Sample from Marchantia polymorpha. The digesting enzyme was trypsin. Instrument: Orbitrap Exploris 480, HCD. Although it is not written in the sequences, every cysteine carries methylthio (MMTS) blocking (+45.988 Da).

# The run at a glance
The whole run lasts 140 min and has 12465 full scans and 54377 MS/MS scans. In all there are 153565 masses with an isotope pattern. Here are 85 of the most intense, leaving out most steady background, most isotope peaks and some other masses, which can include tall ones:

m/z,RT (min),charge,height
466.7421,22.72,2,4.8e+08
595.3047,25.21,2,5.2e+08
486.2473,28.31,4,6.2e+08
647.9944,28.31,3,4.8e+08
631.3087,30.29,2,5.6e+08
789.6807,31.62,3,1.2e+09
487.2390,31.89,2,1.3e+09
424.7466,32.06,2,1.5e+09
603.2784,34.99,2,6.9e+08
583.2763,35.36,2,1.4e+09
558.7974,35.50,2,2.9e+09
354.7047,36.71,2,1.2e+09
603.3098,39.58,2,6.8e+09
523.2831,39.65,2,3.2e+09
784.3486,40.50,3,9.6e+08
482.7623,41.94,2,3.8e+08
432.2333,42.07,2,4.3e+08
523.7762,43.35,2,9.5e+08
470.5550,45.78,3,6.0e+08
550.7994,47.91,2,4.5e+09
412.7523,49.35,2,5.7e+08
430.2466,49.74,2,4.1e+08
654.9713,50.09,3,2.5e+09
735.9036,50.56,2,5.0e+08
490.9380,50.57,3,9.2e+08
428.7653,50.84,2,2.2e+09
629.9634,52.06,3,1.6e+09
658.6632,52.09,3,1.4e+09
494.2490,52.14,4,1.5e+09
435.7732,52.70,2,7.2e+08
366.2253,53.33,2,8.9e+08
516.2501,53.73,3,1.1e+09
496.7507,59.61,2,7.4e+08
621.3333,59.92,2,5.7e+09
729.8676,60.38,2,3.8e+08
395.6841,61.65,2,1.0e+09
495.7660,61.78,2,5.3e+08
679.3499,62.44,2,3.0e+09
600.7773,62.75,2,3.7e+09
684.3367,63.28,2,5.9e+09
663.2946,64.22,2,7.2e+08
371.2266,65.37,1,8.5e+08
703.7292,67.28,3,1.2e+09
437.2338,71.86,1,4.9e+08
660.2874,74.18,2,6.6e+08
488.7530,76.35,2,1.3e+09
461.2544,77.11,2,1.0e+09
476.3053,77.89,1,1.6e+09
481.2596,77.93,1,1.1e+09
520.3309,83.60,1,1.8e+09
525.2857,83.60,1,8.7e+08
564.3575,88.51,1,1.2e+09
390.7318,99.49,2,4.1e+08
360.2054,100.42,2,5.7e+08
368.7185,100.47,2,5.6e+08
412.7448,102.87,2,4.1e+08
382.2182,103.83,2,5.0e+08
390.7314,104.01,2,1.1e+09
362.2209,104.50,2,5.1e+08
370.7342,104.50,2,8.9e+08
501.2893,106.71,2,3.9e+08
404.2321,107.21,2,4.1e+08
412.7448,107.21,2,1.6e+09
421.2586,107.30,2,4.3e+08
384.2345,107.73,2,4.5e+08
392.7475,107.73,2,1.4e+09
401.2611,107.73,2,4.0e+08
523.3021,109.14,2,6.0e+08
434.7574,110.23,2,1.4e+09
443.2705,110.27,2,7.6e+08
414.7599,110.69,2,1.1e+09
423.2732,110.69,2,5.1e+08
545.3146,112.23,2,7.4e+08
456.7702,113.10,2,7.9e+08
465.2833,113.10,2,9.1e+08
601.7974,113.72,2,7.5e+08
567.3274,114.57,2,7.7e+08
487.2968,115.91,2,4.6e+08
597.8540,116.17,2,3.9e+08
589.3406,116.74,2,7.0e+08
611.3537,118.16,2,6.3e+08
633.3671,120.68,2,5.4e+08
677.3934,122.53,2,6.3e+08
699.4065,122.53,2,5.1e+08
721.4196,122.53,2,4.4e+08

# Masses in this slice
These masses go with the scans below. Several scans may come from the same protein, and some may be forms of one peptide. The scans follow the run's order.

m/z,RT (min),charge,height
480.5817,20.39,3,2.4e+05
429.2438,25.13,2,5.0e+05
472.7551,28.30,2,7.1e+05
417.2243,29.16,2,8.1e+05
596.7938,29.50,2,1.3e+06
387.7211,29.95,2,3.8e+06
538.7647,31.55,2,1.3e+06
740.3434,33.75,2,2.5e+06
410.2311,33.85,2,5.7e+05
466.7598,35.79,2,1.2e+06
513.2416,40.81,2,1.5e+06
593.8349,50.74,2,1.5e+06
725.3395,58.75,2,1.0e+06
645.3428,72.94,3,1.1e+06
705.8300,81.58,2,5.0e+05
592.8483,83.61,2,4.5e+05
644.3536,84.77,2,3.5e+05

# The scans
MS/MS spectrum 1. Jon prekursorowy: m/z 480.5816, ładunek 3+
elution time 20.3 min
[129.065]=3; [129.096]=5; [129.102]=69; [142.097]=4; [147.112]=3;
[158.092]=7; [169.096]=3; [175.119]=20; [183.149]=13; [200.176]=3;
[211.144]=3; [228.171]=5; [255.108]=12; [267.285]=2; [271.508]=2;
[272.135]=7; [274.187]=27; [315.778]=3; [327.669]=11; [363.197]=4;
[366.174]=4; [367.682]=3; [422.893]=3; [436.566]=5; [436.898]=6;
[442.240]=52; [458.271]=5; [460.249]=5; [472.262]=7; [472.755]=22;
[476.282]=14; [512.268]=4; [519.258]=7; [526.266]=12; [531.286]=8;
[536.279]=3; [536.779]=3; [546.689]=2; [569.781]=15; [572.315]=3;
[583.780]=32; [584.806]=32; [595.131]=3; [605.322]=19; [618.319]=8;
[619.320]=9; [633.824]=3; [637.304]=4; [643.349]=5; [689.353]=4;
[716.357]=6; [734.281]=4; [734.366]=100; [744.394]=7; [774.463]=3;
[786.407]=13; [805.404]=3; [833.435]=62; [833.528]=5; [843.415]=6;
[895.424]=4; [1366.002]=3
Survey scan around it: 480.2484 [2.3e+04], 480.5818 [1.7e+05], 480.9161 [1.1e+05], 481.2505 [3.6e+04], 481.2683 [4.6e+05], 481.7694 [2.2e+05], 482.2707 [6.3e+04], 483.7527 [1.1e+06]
Best match: DRPERPASAGEVR
How sure: 99%
Source protein: BAT2 N-terminal domain-containing protein (AXG93_1487s1160, A0A176WN51)
What each peak is: 442.240 -> y4-18; 583.780 -> b11^2+; 584.806 -> y11^2+; 274.187 -> y2; 175.119 -> y1; 786.407 -> y8; 255.108 -> b2-17; 327.669 -> b5^2+; 618.319 -> y6; 531.286 -> y5; 519.258 -> b10^2+; 158.092 -> y1-17; 272.135 -> b2; 460.249 -> y4; 689.353 -> y7; 637.304 -> b5-17; 536.779 -> y10^2+ isotope; 129.065 -> int. AG; 367.682 -> b6-17^2+; 536.279 -> y10^2+; 169.096 -> int. PA
Likely co-fragmented peptide: KVEELTSR, charge 2, m/z 481.27; its peaks: 228.171 -> b2; 363.197 -> y3; 476.282 -> y4; 605.322 -> y5; 734.366 -> y6; 833.435 -> y7

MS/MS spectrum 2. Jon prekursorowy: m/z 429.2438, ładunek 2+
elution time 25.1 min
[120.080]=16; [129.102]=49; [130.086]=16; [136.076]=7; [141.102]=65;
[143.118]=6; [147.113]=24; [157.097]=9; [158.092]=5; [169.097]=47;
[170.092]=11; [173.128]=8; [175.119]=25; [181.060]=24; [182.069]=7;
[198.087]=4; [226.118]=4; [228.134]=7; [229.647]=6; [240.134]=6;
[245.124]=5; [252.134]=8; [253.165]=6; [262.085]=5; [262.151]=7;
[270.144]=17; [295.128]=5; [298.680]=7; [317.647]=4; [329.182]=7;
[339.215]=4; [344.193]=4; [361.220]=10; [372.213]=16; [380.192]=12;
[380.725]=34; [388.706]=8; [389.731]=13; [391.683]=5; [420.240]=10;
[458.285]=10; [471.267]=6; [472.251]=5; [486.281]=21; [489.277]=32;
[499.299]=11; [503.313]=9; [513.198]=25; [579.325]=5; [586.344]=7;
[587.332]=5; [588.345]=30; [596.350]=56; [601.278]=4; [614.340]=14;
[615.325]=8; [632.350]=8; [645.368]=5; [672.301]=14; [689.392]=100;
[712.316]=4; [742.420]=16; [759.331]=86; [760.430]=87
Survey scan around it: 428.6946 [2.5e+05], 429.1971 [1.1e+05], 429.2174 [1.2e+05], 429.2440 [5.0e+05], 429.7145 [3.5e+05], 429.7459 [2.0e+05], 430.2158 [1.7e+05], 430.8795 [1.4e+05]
Best match: PATVQVSR
How sure: 99%
Source protein: BAT2 N-terminal domain-containing protein (AXG93_1487s1160, A0A176WN51)
What each peak is: 689.392 -> y6; 760.430 -> y7; 141.102 -> a2; 169.097 -> b2; 489.277 -> y4; 588.345 -> y5; 175.119 -> y1; 270.144 -> b3; 742.420 -> y7-18; 361.220 -> y3; 420.240 -> prec-18^2+; 252.134 -> b3-18; 329.182 -> int. TVQ; 228.134 -> int. VQ; 262.151 -> y2; 471.267 -> y4-18; 472.251 -> y4-17; 245.124 -> y2-17; 158.092 -> y1-17; 344.193 -> y3-17

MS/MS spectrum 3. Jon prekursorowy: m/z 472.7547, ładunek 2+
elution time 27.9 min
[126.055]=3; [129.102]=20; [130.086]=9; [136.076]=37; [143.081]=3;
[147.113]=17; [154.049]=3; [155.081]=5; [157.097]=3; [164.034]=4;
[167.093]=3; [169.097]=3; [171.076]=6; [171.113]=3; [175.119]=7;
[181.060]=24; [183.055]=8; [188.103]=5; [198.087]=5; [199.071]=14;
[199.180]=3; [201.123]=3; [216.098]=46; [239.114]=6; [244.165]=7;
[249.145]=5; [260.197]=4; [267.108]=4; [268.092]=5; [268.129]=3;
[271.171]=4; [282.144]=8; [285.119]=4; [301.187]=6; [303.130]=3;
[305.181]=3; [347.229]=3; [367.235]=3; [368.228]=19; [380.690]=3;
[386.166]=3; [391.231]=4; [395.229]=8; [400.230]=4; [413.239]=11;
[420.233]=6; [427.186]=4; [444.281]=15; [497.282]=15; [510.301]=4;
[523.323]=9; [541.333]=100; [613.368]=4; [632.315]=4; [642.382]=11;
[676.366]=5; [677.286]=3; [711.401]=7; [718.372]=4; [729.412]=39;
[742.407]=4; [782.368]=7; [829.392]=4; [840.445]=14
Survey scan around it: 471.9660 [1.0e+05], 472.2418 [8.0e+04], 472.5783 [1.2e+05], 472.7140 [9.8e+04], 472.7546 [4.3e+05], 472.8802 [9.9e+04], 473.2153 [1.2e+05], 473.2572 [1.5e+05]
Best match: SQSTPPSLK
How sure: 99%
Source protein: Protein kinase domain-containing protein (Mp_7g16360, A0AAF6C0B8)
What each peak is: 541.333 -> y5; 216.098 -> b2; 729.412 -> y7; 129.102 -> y1-18; 147.113 -> y1; 444.281 -> y4; 199.071 -> b2-17; 840.445 -> y8-17; 642.382 -> y6; 523.323 -> y5-18; 130.086 -> y1-17; 395.229 -> int. PPSL; 282.144 -> int. PPS; 711.401 -> y7-18; 420.233 -> y8-18^2+; 198.087 -> b2-18; 188.103 -> a2; 285.119 -> b3-18; 271.171 -> y5^2+; 260.197 -> y2; 201.123 -> int. SL; 347.229 -> y3; 386.166 -> b4-18; 303.130 -> b3

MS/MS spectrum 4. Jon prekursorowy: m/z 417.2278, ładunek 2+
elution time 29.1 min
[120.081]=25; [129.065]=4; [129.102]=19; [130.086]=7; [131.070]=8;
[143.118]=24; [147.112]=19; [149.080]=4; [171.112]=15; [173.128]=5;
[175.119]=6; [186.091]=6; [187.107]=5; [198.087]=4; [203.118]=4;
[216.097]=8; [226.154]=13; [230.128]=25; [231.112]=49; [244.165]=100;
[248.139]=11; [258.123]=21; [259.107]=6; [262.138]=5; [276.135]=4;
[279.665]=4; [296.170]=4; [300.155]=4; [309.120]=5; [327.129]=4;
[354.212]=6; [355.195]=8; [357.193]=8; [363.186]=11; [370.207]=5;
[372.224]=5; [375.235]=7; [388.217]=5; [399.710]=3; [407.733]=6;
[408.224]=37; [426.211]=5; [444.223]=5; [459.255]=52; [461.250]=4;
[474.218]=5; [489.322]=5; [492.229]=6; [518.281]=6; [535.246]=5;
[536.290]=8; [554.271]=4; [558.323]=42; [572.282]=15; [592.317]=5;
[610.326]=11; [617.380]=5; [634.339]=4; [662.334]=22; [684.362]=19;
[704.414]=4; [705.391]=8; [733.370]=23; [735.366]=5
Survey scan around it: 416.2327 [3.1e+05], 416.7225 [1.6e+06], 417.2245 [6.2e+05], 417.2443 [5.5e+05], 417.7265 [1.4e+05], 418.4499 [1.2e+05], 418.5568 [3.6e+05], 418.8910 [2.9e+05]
Best match: QFVSQPK
How sure: 99%
Source protein: BAT2 N-terminal domain-containing protein (AXG93_1487s1160, A0A176WN51)
What each peak is: 244.165 -> y2; 459.255 -> y4; 558.323 -> y5; 408.224 -> prec-18^2+; 120.081 -> imm(F); 230.128 -> y4^2+; 258.123 -> b2-18; 129.102 -> y1-18; 147.112 -> y1; 572.282 -> b5-18; 226.154 -> y2-18; 248.139 -> a2; 357.193 -> b3-18; 355.195 -> y3-17; 705.391 -> y6; 216.097 -> int. SQ; 130.086 -> y1-17; 259.107 -> b2-17; 354.212 -> y3-18; 444.223 -> b4-18; 187.107 -> int. VS; 372.224 -> y3; 276.135 -> b2; 279.665 -> y5^2+; 198.087 -> int. SQ-18
Likely co-fragmented peptide: VAGLETDK, charge 2, m/z 416.72; its peaks: 171.112 -> b2; 262.138 -> y2; 363.186 -> y3; 492.229 -> y4; 662.334 -> y6; 733.370 -> y7

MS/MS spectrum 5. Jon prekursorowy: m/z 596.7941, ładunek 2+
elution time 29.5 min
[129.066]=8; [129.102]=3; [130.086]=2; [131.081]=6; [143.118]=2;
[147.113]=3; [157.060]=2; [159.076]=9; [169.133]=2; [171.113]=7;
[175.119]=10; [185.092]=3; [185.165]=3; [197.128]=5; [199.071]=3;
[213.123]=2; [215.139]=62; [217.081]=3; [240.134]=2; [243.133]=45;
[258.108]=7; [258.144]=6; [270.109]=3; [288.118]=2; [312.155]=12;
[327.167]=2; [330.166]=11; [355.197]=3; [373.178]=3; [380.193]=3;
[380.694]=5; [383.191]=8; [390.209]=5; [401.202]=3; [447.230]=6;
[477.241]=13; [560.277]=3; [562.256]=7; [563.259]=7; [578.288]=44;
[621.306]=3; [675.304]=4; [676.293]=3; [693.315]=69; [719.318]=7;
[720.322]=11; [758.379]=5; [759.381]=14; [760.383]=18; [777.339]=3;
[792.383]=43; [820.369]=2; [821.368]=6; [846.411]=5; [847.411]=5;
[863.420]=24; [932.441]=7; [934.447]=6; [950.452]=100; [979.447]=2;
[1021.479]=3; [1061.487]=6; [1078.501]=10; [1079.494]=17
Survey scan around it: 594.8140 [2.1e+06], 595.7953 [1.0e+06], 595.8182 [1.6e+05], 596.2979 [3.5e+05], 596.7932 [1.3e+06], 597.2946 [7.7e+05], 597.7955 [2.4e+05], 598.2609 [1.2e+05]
Best match: LESAVDTSSQR
How sure: 99%
Source protein: Chromo domain-containing protein (AXG93_412s1040, A0A176VQH2)
What each peak is: 950.452 -> y9; 693.315 -> y6; 215.139 -> a2; 243.133 -> b2; 578.288 -> y5; 792.383 -> y7; 863.420 -> y8; 1079.494 -> y10; 477.241 -> y4; 312.155 -> b3-18; 330.166 -> b3; 175.119 -> y1; 159.076 -> int. SA; 383.191 -> b4-18; 932.441 -> y9-18; 171.113 -> int. AV; 258.144 -> int. SAV; 131.081 -> int. SA-28; 1061.487 -> y10-18; 390.209 -> y3; 675.304 -> y6-18; 270.109 -> int. ESA-18; 199.071 -> int. ES-18; 401.202 -> b4; 373.178 -> y3-17; 676.293 -> y6-17; 217.081 -> int. ES; 560.277 -> y5-18; 288.118 -> int. ESA; 240.134 -> int. SAV-18; 143.118 -> int. AV-28

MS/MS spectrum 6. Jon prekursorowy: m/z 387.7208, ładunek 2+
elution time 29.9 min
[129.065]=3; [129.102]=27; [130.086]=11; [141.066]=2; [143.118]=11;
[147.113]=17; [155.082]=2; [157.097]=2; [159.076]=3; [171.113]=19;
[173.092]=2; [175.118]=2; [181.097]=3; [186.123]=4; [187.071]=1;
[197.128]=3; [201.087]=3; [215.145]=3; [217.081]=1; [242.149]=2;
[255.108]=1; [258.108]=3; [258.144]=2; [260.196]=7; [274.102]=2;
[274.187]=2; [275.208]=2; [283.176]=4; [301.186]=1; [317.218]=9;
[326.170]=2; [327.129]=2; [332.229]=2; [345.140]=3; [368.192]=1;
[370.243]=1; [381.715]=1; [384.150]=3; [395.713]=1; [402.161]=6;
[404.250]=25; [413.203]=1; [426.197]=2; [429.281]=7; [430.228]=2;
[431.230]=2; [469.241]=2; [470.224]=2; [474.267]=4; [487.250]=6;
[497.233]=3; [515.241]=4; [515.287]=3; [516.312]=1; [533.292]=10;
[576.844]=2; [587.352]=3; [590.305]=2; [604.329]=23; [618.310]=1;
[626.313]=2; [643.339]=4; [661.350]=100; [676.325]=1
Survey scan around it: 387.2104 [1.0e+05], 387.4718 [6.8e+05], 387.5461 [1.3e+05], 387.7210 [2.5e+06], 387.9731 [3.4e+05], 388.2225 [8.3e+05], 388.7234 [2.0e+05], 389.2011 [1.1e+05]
Best match: LGAESGLK
How sure: 99%
Source protein: Lunapark zinc ribbon domain-containing protein (AXG93_3217s1540, A0A176VWK3)
What each peak is: 661.350 -> y7; 129.102 -> y1-18; 404.250 -> y4; 604.329 -> y6; 171.113 -> b2; 147.113 -> y1; 143.118 -> a2; 130.086 -> y1-17; 533.292 -> y5; 317.218 -> y3; 260.196 -> y2; 487.250 -> a6; 643.339 -> y7-18; 515.241 -> b6; 201.087 -> int. AE; 129.065 -> int. GA; 515.287 -> y5-18; 258.108 -> int. GAE; 497.233 -> b6-18; 345.140 -> int. GAES; 274.102 -> int. ESG; 258.144 -> y5-18^2+; 173.092 -> int. AE-28; 242.149 -> b3; 217.081 -> int. ES

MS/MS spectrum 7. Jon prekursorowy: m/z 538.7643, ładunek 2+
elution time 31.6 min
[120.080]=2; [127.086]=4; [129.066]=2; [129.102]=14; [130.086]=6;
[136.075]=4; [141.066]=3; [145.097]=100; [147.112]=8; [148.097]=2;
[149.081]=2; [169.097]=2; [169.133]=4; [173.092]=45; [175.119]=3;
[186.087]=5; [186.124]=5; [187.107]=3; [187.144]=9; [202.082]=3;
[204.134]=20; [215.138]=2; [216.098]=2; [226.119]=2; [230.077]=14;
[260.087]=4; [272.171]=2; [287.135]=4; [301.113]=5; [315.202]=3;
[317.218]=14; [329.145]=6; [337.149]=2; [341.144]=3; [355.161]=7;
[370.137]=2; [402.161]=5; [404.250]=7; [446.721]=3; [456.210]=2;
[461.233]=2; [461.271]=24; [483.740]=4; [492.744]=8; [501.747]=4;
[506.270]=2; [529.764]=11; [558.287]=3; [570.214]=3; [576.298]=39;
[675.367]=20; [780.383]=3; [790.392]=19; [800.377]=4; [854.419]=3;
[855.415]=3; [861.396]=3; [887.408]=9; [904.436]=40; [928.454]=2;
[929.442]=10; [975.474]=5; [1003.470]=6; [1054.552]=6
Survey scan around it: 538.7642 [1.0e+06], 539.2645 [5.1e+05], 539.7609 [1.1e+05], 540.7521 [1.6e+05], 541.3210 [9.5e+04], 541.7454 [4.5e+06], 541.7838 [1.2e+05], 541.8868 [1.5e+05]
Best match: TANDVDGSLGK
How sure: 99%
Source protein: Chromo domain-containing protein (AXG93_412s1040, A0A176VQH2)
What each peak is: 145.097 -> a2; 173.092 -> b2; 904.436 -> y9; 576.298 -> y6; 461.271 -> y5; 204.134 -> y2; 675.367 -> y7; 790.392 -> y8; 129.102 -> y1-18; 317.218 -> y3; 230.077 -> int. ND; 887.408 -> y9-17; 147.112 -> y1; 404.250 -> y4; 329.145 -> int. NDV; 130.086 -> y1-17; 975.474 -> y10; 301.113 -> int. AND; 186.124 -> y2-18; 402.161 -> b4; 186.087 -> int. AN; 287.135 -> b3; 260.087 -> int. DGS; 202.082 -> int. ND-28; 558.287 -> y6-18; 187.107 -> y2-17

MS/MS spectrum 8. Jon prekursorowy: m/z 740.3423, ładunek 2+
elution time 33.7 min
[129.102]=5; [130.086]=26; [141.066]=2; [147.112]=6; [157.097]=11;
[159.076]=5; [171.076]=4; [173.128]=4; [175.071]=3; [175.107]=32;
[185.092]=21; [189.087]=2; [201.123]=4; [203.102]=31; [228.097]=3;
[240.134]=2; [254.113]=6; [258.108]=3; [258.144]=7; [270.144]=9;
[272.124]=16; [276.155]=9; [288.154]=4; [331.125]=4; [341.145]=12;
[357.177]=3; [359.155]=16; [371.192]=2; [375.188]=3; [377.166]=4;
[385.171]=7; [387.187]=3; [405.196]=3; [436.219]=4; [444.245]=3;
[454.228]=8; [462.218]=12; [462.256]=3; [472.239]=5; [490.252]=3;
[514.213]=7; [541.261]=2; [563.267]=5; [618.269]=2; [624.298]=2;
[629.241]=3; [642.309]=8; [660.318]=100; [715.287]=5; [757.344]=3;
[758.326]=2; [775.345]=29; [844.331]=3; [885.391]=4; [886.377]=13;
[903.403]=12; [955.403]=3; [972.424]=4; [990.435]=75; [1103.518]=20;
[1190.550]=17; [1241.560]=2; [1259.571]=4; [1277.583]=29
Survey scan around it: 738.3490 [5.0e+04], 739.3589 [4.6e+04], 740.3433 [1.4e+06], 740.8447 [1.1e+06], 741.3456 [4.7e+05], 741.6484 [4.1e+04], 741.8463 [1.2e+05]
Best match: TTSSLSQDPTGEEK
How sure: 99%
Source protein: Protein kinase domain-containing protein (Mp_7g16360, A0AAF6C0B8)
What each peak is: 660.318 -> y6; 990.435 -> y9; 175.107 -> a2; 203.102 -> b2; 775.345 -> y7; 1277.583 -> y12; 130.086 -> y1-17; 185.092 -> b2-18; 1103.518 -> y10; 1190.550 -> y11; 359.155 -> b4-18; 272.124 -> b3-18; 886.377 -> y8-17; 903.403 -> y8; 341.145 -> int. QDP; 462.218 -> y4; 270.144 -> int. SSL-18; 276.155 -> y2; 642.309 -> y6-18; 385.171 -> int. PTGE; 514.213 -> int. PTGEE; 258.144 -> y2-18; 147.112 -> y1; 563.267 -> y5; 129.102 -> y1-18; 472.239 -> b5-18; 159.076 -> int. TG; 173.128 -> int. SL-28; 331.125 -> int. SQD; 377.166 -> b4; 972.424 -> y9-18; 201.123 -> int. SL; 885.391 -> y8-18; 1259.571 -> y12-18; 171.076 -> int. TS-18; 288.154 -> int. SSL; 387.187 -> y3-18; 175.071 -> int. SS; 462.256 -> a5; 375.188 -> int. SSLS; 405.196 -> y3; 490.252 -> b5; 189.087 -> int. TS; 141.066 -> int. TG-18

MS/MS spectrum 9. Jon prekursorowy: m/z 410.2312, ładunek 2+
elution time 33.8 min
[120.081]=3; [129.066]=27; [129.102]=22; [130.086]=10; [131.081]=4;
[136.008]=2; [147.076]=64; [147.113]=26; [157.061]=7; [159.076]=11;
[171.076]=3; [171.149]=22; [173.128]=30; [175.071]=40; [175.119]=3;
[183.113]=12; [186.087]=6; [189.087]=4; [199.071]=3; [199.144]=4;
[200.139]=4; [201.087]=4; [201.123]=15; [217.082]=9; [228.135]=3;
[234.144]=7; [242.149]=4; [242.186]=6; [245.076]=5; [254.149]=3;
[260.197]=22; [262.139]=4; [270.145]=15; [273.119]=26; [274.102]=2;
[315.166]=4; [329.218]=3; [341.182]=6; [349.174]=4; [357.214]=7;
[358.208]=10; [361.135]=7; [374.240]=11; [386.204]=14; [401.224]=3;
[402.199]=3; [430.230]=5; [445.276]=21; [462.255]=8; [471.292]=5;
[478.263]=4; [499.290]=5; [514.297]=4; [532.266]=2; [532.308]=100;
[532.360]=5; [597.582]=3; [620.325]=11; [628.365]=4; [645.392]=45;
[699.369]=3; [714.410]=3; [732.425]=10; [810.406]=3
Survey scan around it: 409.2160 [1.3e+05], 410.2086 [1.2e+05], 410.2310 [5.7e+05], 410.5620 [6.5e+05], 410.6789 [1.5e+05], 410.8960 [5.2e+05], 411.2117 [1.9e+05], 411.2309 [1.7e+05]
Best match: SSLSANLK
How sure: 99%
Source protein: BAT2 N-terminal domain-containing protein (AXG93_1487s1160, A0A176WN51)
What each peak is: 532.308 -> y5; 147.076 -> a2; 645.392 -> y6; 175.071 -> b2; 173.128 -> int. SL-28; 147.113 -> y1; 273.119 -> int. SAN; 129.102 -> y1-18; 260.197 -> y2; 445.276 -> y4; 201.123 -> int. SL; 270.145 -> b3-18; 386.204 -> int. LSAN; 183.113 -> int. SL-18; 374.240 -> y3; 159.076 -> int. SA; 130.086 -> y1-17; 732.425 -> y7; 157.061 -> b2-18; 357.214 -> y3-17; 186.087 -> int. AN; 242.186 -> y2-18; 131.081 -> int. SA-28; 200.139 -> int. NL-28; 514.297 -> y5-18; 628.365 -> y6-17; 228.135 -> int. NL; 714.410 -> y7-18; 401.224 -> prec-18^2+

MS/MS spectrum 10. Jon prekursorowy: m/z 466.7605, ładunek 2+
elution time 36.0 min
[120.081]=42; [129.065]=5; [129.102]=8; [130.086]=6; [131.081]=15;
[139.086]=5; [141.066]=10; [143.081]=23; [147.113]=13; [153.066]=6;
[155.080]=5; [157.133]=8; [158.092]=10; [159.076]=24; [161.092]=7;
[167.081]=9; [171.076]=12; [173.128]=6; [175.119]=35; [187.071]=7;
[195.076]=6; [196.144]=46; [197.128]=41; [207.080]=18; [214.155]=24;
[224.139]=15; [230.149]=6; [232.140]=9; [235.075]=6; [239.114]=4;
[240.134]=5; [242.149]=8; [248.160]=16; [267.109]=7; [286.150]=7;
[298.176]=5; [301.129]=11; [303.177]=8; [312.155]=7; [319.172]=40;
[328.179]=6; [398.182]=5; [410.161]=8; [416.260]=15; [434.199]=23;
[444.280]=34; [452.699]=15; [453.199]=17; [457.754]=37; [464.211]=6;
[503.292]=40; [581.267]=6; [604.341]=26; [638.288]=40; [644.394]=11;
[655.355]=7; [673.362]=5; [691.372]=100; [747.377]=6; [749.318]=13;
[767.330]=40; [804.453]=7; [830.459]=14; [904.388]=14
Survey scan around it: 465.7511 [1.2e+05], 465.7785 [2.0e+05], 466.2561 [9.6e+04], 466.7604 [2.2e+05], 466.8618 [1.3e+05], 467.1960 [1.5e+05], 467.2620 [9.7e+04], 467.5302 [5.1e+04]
Best match: QLSTSLQR
How sure: 99%
Source protein: Protein kinase domain-containing protein (Mp_7g16360, A0AAF6C0B8)
What each peak is: 691.372 -> y6; 503.292 -> y4; 457.754 -> prec-18^2+; 175.119 -> y1; 604.341 -> y5; 214.155 -> a2; 224.139 -> b2-18; 416.260 -> y3; 158.092 -> y1-17; 242.149 -> b2; 303.177 -> y2; 312.155 -> b3-17; 286.150 -> y2-17; 804.453 -> y7; 673.362 -> y6-18

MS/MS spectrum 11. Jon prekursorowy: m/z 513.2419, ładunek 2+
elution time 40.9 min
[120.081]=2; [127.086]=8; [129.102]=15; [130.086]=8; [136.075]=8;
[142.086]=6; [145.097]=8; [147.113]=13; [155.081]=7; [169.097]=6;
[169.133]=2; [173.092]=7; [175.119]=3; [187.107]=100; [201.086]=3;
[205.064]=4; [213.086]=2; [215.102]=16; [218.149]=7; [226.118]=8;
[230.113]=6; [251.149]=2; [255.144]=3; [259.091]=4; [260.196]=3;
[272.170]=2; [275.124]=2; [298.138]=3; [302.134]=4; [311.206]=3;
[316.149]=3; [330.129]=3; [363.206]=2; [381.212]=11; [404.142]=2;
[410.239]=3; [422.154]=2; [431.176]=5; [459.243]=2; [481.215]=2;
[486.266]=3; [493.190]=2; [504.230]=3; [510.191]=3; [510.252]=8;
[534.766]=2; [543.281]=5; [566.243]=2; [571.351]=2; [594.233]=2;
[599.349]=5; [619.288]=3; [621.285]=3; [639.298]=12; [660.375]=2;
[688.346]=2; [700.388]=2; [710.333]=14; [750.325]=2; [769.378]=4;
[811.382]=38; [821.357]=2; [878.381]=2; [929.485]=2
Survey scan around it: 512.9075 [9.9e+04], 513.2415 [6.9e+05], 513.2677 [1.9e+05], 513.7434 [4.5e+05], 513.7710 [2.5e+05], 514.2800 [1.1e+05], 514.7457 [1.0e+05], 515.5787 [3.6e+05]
Best match: DVTAEEYAK
How sure: 99%
Source protein: Endoplasmin homolog (AXG93_4324s1130, A0A176VZX9)
What each peak is: 187.107 -> a2; 811.382 -> y7; 215.102 -> b2; 129.102 -> y1-18; 710.333 -> y6; 147.113 -> y1; 639.298 -> y5; 381.212 -> y3; 130.086 -> y1-17; 510.252 -> y4; 136.075 -> imm(Y); 145.097 -> int. TA-28; 173.092 -> int. TA; 218.149 -> y2; 155.081 -> int. TA-18; 431.176 -> int. TAEE; 259.091 -> int. EE; 302.134 -> int. TAE; 330.129 -> int. AEE; 621.285 -> y5-18; 201.086 -> int. AE; 298.138 -> b3-18; 316.149 -> b3; 493.190 -> int. AEEY; 422.154 -> int. EEY; 404.142 -> int. EEY-18

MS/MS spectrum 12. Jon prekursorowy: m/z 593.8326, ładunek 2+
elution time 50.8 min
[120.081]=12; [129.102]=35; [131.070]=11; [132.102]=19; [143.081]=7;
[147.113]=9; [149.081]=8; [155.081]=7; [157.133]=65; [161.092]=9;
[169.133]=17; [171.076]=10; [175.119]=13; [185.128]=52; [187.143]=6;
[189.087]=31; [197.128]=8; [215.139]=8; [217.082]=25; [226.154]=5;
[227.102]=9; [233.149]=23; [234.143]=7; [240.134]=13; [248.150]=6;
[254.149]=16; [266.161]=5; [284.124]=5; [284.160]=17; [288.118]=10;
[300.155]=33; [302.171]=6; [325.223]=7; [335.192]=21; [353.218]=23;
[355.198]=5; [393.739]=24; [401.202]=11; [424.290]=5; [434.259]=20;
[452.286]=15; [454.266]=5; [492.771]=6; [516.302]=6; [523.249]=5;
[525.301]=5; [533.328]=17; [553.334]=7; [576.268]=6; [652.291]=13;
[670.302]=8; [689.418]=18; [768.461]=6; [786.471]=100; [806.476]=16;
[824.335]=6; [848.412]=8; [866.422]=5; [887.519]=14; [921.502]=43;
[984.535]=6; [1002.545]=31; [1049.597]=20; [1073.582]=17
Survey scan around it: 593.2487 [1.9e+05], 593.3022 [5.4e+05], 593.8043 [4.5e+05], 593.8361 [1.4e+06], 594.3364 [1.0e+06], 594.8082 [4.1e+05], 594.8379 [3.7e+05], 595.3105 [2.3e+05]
Best match: LADTPGVVVTSK
How sure: 90%
Source protein: Endoplasmin homolog (AXG93_4324s1130, A0A176VZX9)
What each peak is: 786.471 -> y8; 157.133 -> a2; 185.128 -> b2; 129.102 -> y1-18; 300.155 -> b3; 189.087 -> int. TS; 1002.545 -> y10; 217.082 -> int. DT; 393.739 -> y8^2+; 353.218 -> int. PGVV; 335.192 -> y3; 434.259 -> y4; 689.418 -> y7; 533.328 -> y5; 1073.582 -> y11; 254.149 -> int. PGV; 452.286 -> int. PGVVV; 887.519 -> y9; 401.202 -> b4; 171.076 -> int. TS-18; 288.118 -> int. ADT; 161.092 -> int. TS-28; 147.113 -> y1; 155.081 -> int. PG; 234.143 -> y2; 553.334 -> int. PGVVVT; 516.302 -> y5-17; 768.461 -> y8-18; 984.535 -> y10-18; 492.771 -> y10-18^2+; 355.198 -> int. TPGV

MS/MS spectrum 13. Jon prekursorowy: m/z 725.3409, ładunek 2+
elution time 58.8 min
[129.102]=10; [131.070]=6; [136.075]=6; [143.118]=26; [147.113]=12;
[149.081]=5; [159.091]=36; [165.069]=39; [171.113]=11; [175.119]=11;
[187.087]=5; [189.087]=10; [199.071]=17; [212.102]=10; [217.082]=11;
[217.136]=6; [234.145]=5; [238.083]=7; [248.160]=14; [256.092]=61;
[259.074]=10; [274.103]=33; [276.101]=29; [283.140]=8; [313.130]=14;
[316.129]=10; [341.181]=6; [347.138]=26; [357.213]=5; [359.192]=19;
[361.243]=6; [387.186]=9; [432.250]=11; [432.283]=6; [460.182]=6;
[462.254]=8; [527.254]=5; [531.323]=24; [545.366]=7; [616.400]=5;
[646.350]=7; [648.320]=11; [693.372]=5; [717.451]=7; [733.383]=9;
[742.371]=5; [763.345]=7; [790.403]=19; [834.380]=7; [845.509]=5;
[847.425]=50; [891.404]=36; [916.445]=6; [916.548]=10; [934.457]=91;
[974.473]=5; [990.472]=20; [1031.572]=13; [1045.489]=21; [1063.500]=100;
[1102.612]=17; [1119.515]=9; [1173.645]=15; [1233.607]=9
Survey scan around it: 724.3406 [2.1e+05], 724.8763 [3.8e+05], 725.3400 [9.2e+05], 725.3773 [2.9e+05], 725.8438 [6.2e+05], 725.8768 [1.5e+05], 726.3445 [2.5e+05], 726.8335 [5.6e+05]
Best match: DTGIESGGSDVGSLR
How sure: 99%
Source protein: BAT2 N-terminal domain-containing protein (AXG93_1487s1160, A0A176WN51)
What each peak is: 1063.500 -> y11; 934.457 -> y10; 256.092 -> b3-18; 847.425 -> y9; 274.103 -> b3; 143.118 -> int. GI-28; 531.323 -> y5; 1045.489 -> y11-18; 790.403 -> y8; 359.192 -> a4; 199.071 -> b2-18; 217.082 -> b2; 175.119 -> y1; 171.113 -> int. GI; 189.087 -> a2; 1233.607 -> y13; 387.186 -> b4; 733.383 -> y7; 646.350 -> y6; 916.445 -> y10-18; 357.213 -> int. VGSL
Likely co-fragmented peptide: M[Oxidation]QAADAQTALAITK, charge 2, m/z 724.87; its peaks: 147.113 -> y1; 248.160 -> y2; 276.101 -> b2; 347.138 -> b3; 361.243 -> y3; 432.283 -> y4; 545.366 -> y5; 616.400 -> y6; 717.451 -> y7; 845.509 -> y8; 916.548 -> y9; 1031.572 -> y10; 1102.612 -> y11; 1173.645 -> y12

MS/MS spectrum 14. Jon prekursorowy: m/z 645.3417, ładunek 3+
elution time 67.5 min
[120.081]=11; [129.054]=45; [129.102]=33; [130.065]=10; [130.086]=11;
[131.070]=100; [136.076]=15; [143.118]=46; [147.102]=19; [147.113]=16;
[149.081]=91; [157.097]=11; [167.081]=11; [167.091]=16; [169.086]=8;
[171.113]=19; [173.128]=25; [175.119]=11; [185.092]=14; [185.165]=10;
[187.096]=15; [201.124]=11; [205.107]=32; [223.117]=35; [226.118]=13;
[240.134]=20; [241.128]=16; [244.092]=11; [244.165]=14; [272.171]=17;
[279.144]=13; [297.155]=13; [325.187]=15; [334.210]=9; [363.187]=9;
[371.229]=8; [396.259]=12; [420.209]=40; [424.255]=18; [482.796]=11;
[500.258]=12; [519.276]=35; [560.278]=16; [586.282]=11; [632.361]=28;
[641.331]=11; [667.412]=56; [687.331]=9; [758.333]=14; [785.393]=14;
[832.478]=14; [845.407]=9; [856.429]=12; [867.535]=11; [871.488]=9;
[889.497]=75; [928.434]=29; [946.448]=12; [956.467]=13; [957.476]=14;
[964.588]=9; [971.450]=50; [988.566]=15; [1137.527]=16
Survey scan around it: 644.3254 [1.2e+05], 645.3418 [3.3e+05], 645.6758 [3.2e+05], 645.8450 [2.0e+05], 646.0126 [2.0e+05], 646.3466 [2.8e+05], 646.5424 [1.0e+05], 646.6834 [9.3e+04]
Best match: AVDKDGTTGTVGSLLVGTDK
How sure: 99%
Source protein: Chromo domain-containing protein (AXG93_412s1040, A0A176VQH2)
What each peak is: 889.497 -> y9; 143.118 -> a2; 420.209 -> y4; 519.276 -> y5; 129.102 -> y1-18; 928.434 -> b10-18; 632.361 -> y6; 171.113 -> b2; 147.113 -> y1; 988.566 -> y10; 832.478 -> y8; 946.448 -> b10; 130.086 -> y1-17; 586.282 -> b6; 363.187 -> y3; 845.407 -> b9; 687.331 -> b7; 871.488 -> y9-18; 371.229 -> int. GSLL

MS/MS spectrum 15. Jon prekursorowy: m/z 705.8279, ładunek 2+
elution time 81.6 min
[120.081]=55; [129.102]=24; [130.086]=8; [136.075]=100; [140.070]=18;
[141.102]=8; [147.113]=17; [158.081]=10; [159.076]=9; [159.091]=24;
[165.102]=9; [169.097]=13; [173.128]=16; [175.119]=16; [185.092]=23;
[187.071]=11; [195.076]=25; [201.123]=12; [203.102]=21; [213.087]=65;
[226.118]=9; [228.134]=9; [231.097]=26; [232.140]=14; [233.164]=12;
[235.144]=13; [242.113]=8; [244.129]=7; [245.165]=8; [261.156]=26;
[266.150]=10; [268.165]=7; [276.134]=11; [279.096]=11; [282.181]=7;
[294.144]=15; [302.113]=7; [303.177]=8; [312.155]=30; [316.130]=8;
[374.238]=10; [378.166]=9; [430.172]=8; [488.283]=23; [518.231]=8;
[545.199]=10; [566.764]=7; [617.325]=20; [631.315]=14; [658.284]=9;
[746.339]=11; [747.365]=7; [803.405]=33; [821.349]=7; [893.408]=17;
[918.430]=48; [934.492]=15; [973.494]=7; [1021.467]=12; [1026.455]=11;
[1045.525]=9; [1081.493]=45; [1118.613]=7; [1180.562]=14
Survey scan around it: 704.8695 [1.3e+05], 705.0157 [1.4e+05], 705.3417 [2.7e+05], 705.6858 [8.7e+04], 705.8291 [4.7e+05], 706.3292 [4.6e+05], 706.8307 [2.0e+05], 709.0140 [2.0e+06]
Best match: ETVYDWENLNK
How sure: 99%
Source protein: Endoplasmin homolog (AXG93_4324s1130, A0A176VZX9)
What each peak is: 136.075 -> imm(Y); 213.087 -> b2-18; 918.430 -> y7; 1081.493 -> y8; 803.405 -> y6; 312.155 -> b3-18; 231.097 -> b2; 261.156 -> y2; 129.102 -> y1-18; 159.091 -> imm(W); 488.283 -> y4; 203.102 -> a2; 617.325 -> y5; 147.113 -> y1; 173.128 -> int. TV-28; 1180.562 -> y9; 201.123 -> int. TV; 279.096 -> int. YD; 545.199 -> int. DWEN; 374.238 -> y3; 228.134 -> int. NL; 378.166 -> int. VYD; 130.086 -> y1-17; 430.172 -> int. WEN; 316.130 -> int. WE; 244.129 -> y2-17; 302.113 -> int. DW

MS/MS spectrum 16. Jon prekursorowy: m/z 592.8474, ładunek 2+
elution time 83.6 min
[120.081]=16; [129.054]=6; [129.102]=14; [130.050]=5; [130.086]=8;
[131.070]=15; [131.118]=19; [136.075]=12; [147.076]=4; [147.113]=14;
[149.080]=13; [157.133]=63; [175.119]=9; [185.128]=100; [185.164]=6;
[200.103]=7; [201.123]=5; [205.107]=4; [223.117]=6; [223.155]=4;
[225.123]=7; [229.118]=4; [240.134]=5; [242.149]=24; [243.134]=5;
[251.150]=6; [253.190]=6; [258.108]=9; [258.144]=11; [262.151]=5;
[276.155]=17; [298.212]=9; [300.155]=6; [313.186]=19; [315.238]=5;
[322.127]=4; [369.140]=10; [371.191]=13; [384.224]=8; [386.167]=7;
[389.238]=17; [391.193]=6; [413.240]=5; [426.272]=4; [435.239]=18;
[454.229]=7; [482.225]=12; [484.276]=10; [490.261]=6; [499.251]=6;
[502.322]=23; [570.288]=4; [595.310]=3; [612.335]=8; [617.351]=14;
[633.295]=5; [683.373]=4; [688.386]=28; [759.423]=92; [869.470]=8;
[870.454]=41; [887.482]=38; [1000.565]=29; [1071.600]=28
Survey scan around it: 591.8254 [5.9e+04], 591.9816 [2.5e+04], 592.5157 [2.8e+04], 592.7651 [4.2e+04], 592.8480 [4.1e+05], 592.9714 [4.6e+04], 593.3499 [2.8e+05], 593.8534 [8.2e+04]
Best match: IALQAADLLEK
How sure: 99%
Source protein: Lunapark zinc ribbon domain-containing protein (AXG93_3217s1540, A0A176VWK3)
What each peak is: 185.128 -> b2; 759.423 -> y7; 157.133 -> a2; 870.454 -> y8-17; 887.482 -> y8; 1000.565 -> y9; 688.386 -> y6; 1071.600 -> y10; 242.149 -> int. LQ; 502.322 -> y4; 313.186 -> int. ALQ; 435.239 -> y8-18^2+; 389.238 -> y3; 276.155 -> y2; 147.113 -> y1; 129.102 -> y1-18; 617.351 -> y5; 371.191 -> int. AADL; 258.144 -> y2-18; 258.108 -> int. AAD; 298.212 -> b3; 384.224 -> int. ALQA; 869.470 -> y8-18; 130.086 -> y1-17; 200.103 -> int. QA; 225.123 -> int. LE-18; 386.167 -> int. QAAD; 300.155 -> int. ADL; 243.134 -> int. LE; 413.240 -> int. ADLL; 201.123 -> int. DL-28; 229.118 -> int. DL; 426.272 -> b4; 683.373 -> b7

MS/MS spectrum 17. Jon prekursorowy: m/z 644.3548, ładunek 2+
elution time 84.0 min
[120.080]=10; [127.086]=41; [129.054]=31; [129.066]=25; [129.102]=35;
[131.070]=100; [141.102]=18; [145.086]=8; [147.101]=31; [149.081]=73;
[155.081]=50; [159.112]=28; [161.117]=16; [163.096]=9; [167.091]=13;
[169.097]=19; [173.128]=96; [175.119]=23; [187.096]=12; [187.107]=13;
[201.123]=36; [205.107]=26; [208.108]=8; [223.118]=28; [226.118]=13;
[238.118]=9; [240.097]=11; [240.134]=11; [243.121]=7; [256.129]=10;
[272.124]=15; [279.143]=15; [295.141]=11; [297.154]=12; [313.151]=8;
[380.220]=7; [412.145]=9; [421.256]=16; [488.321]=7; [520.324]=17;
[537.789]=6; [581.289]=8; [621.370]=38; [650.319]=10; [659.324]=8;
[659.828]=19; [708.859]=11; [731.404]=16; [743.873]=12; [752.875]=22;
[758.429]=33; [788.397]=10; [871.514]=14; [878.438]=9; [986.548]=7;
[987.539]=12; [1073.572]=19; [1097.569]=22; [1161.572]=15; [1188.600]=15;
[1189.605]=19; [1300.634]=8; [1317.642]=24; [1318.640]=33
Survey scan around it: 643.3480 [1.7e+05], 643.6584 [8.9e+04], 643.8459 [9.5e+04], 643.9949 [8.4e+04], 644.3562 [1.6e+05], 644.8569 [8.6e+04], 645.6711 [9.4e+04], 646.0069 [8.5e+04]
Best match: not identified
Part of the spectrum fits: SLGPASVEDSDLHTVFVR, charge 3, m/z 643.66; its peaks: 175.119 -> y1; 201.123 -> b2; 421.256 -> y3; 520.324 -> y4; 621.370 -> y5; 758.429 -> y6; 871.514 -> y7; 986.548 -> y8; 1073.572 -> y9; 1188.600 -> y10; 1317.642 -> y11

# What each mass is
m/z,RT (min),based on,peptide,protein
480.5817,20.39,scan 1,DRPERPASAGEVR,BAT2 N-terminal domain-containing protein (A0A176WN51)
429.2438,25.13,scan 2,PATVQVSR,BAT2 N-terminal domain-containing protein (A0A176WN51)
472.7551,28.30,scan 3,SQSTPPSLK,Protein kinase domain-containing protein (A0AAF6C0B8)
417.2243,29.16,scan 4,QFVSQPK,BAT2 N-terminal domain-containing protein (A0A176WN51)
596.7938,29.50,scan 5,LESAVDTSSQR,Chromo domain-containing protein (A0A176VQH2)
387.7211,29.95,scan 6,LGAESGLK,Lunapark zinc ribbon domain-containing protein (A0A176VWK3)
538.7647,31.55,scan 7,TANDVDGSLGK,Chromo domain-containing protein (A0A176VQH2)
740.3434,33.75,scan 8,TTSSLSQDPTGEEK,Protein kinase domain-containing protein (A0AAF6C0B8)
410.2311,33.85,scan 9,SSLSANLK,BAT2 N-terminal domain-containing protein (A0A176WN51)
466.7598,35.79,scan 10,QLSTSLQR,Protein kinase domain-containing protein (A0AAF6C0B8)
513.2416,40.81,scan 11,DVTAEEYAK,Endoplasmin homolog (A0A176VZX9)
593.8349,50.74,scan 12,LADTPGVVVTSK,Endoplasmin homolog (A0A176VZX9)
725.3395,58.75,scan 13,DTGIESGGSDVGSLR,BAT2 N-terminal domain-containing protein (A0A176WN51)
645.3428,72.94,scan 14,AVDKDGTTGTVGSLLVGTDK,Chromo domain-containing protein (A0A176VQH2)
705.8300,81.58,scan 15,ETVYDWENLNK,Endoplasmin homolog (A0A176VZX9)
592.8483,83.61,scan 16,IALQAADLLEK,Lunapark zinc ribbon domain-containing protein (A0A176VWK3)
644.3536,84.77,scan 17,no label,-

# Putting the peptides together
- Scans 1, 2, 4, 9 and 13: 5 peptides of BAT2 N-terminal domain-containing protein (AXG93_1487s1160, A0A176WN51). These scans cover residues 558-570, 939-946, 1207-1213, 1369-1383 and 1612-1619 of its 2053 residues.
- Scans 3, 8 and 10: 3 peptides of Protein kinase domain-containing protein (Mp_7g16360, A0AAF6C0B8). These scans cover residues 91-104, 244-252 and 359-366 of its 710 residues.
- Scans 5, 7 and 14: 3 peptides of Chromo domain-containing protein (AXG93_412s1040, A0A176VQH2). These scans cover residues 689-699, 709-728 and 773-783 of its 984 residues.
- Scans 6 and 16: 2 peptides of Lunapark zinc ribbon domain-containing protein (AXG93_3217s1540, A0A176VWK3). These scans cover residues 199-217 of its 425 residues.
- Scans 11, 12 and 15: 3 peptides of Endoplasmin homolog (AXG93_4324s1130, A0A176VZX9). These scans cover residues 337-347, 358-366 and 674-685 of its 844 residues.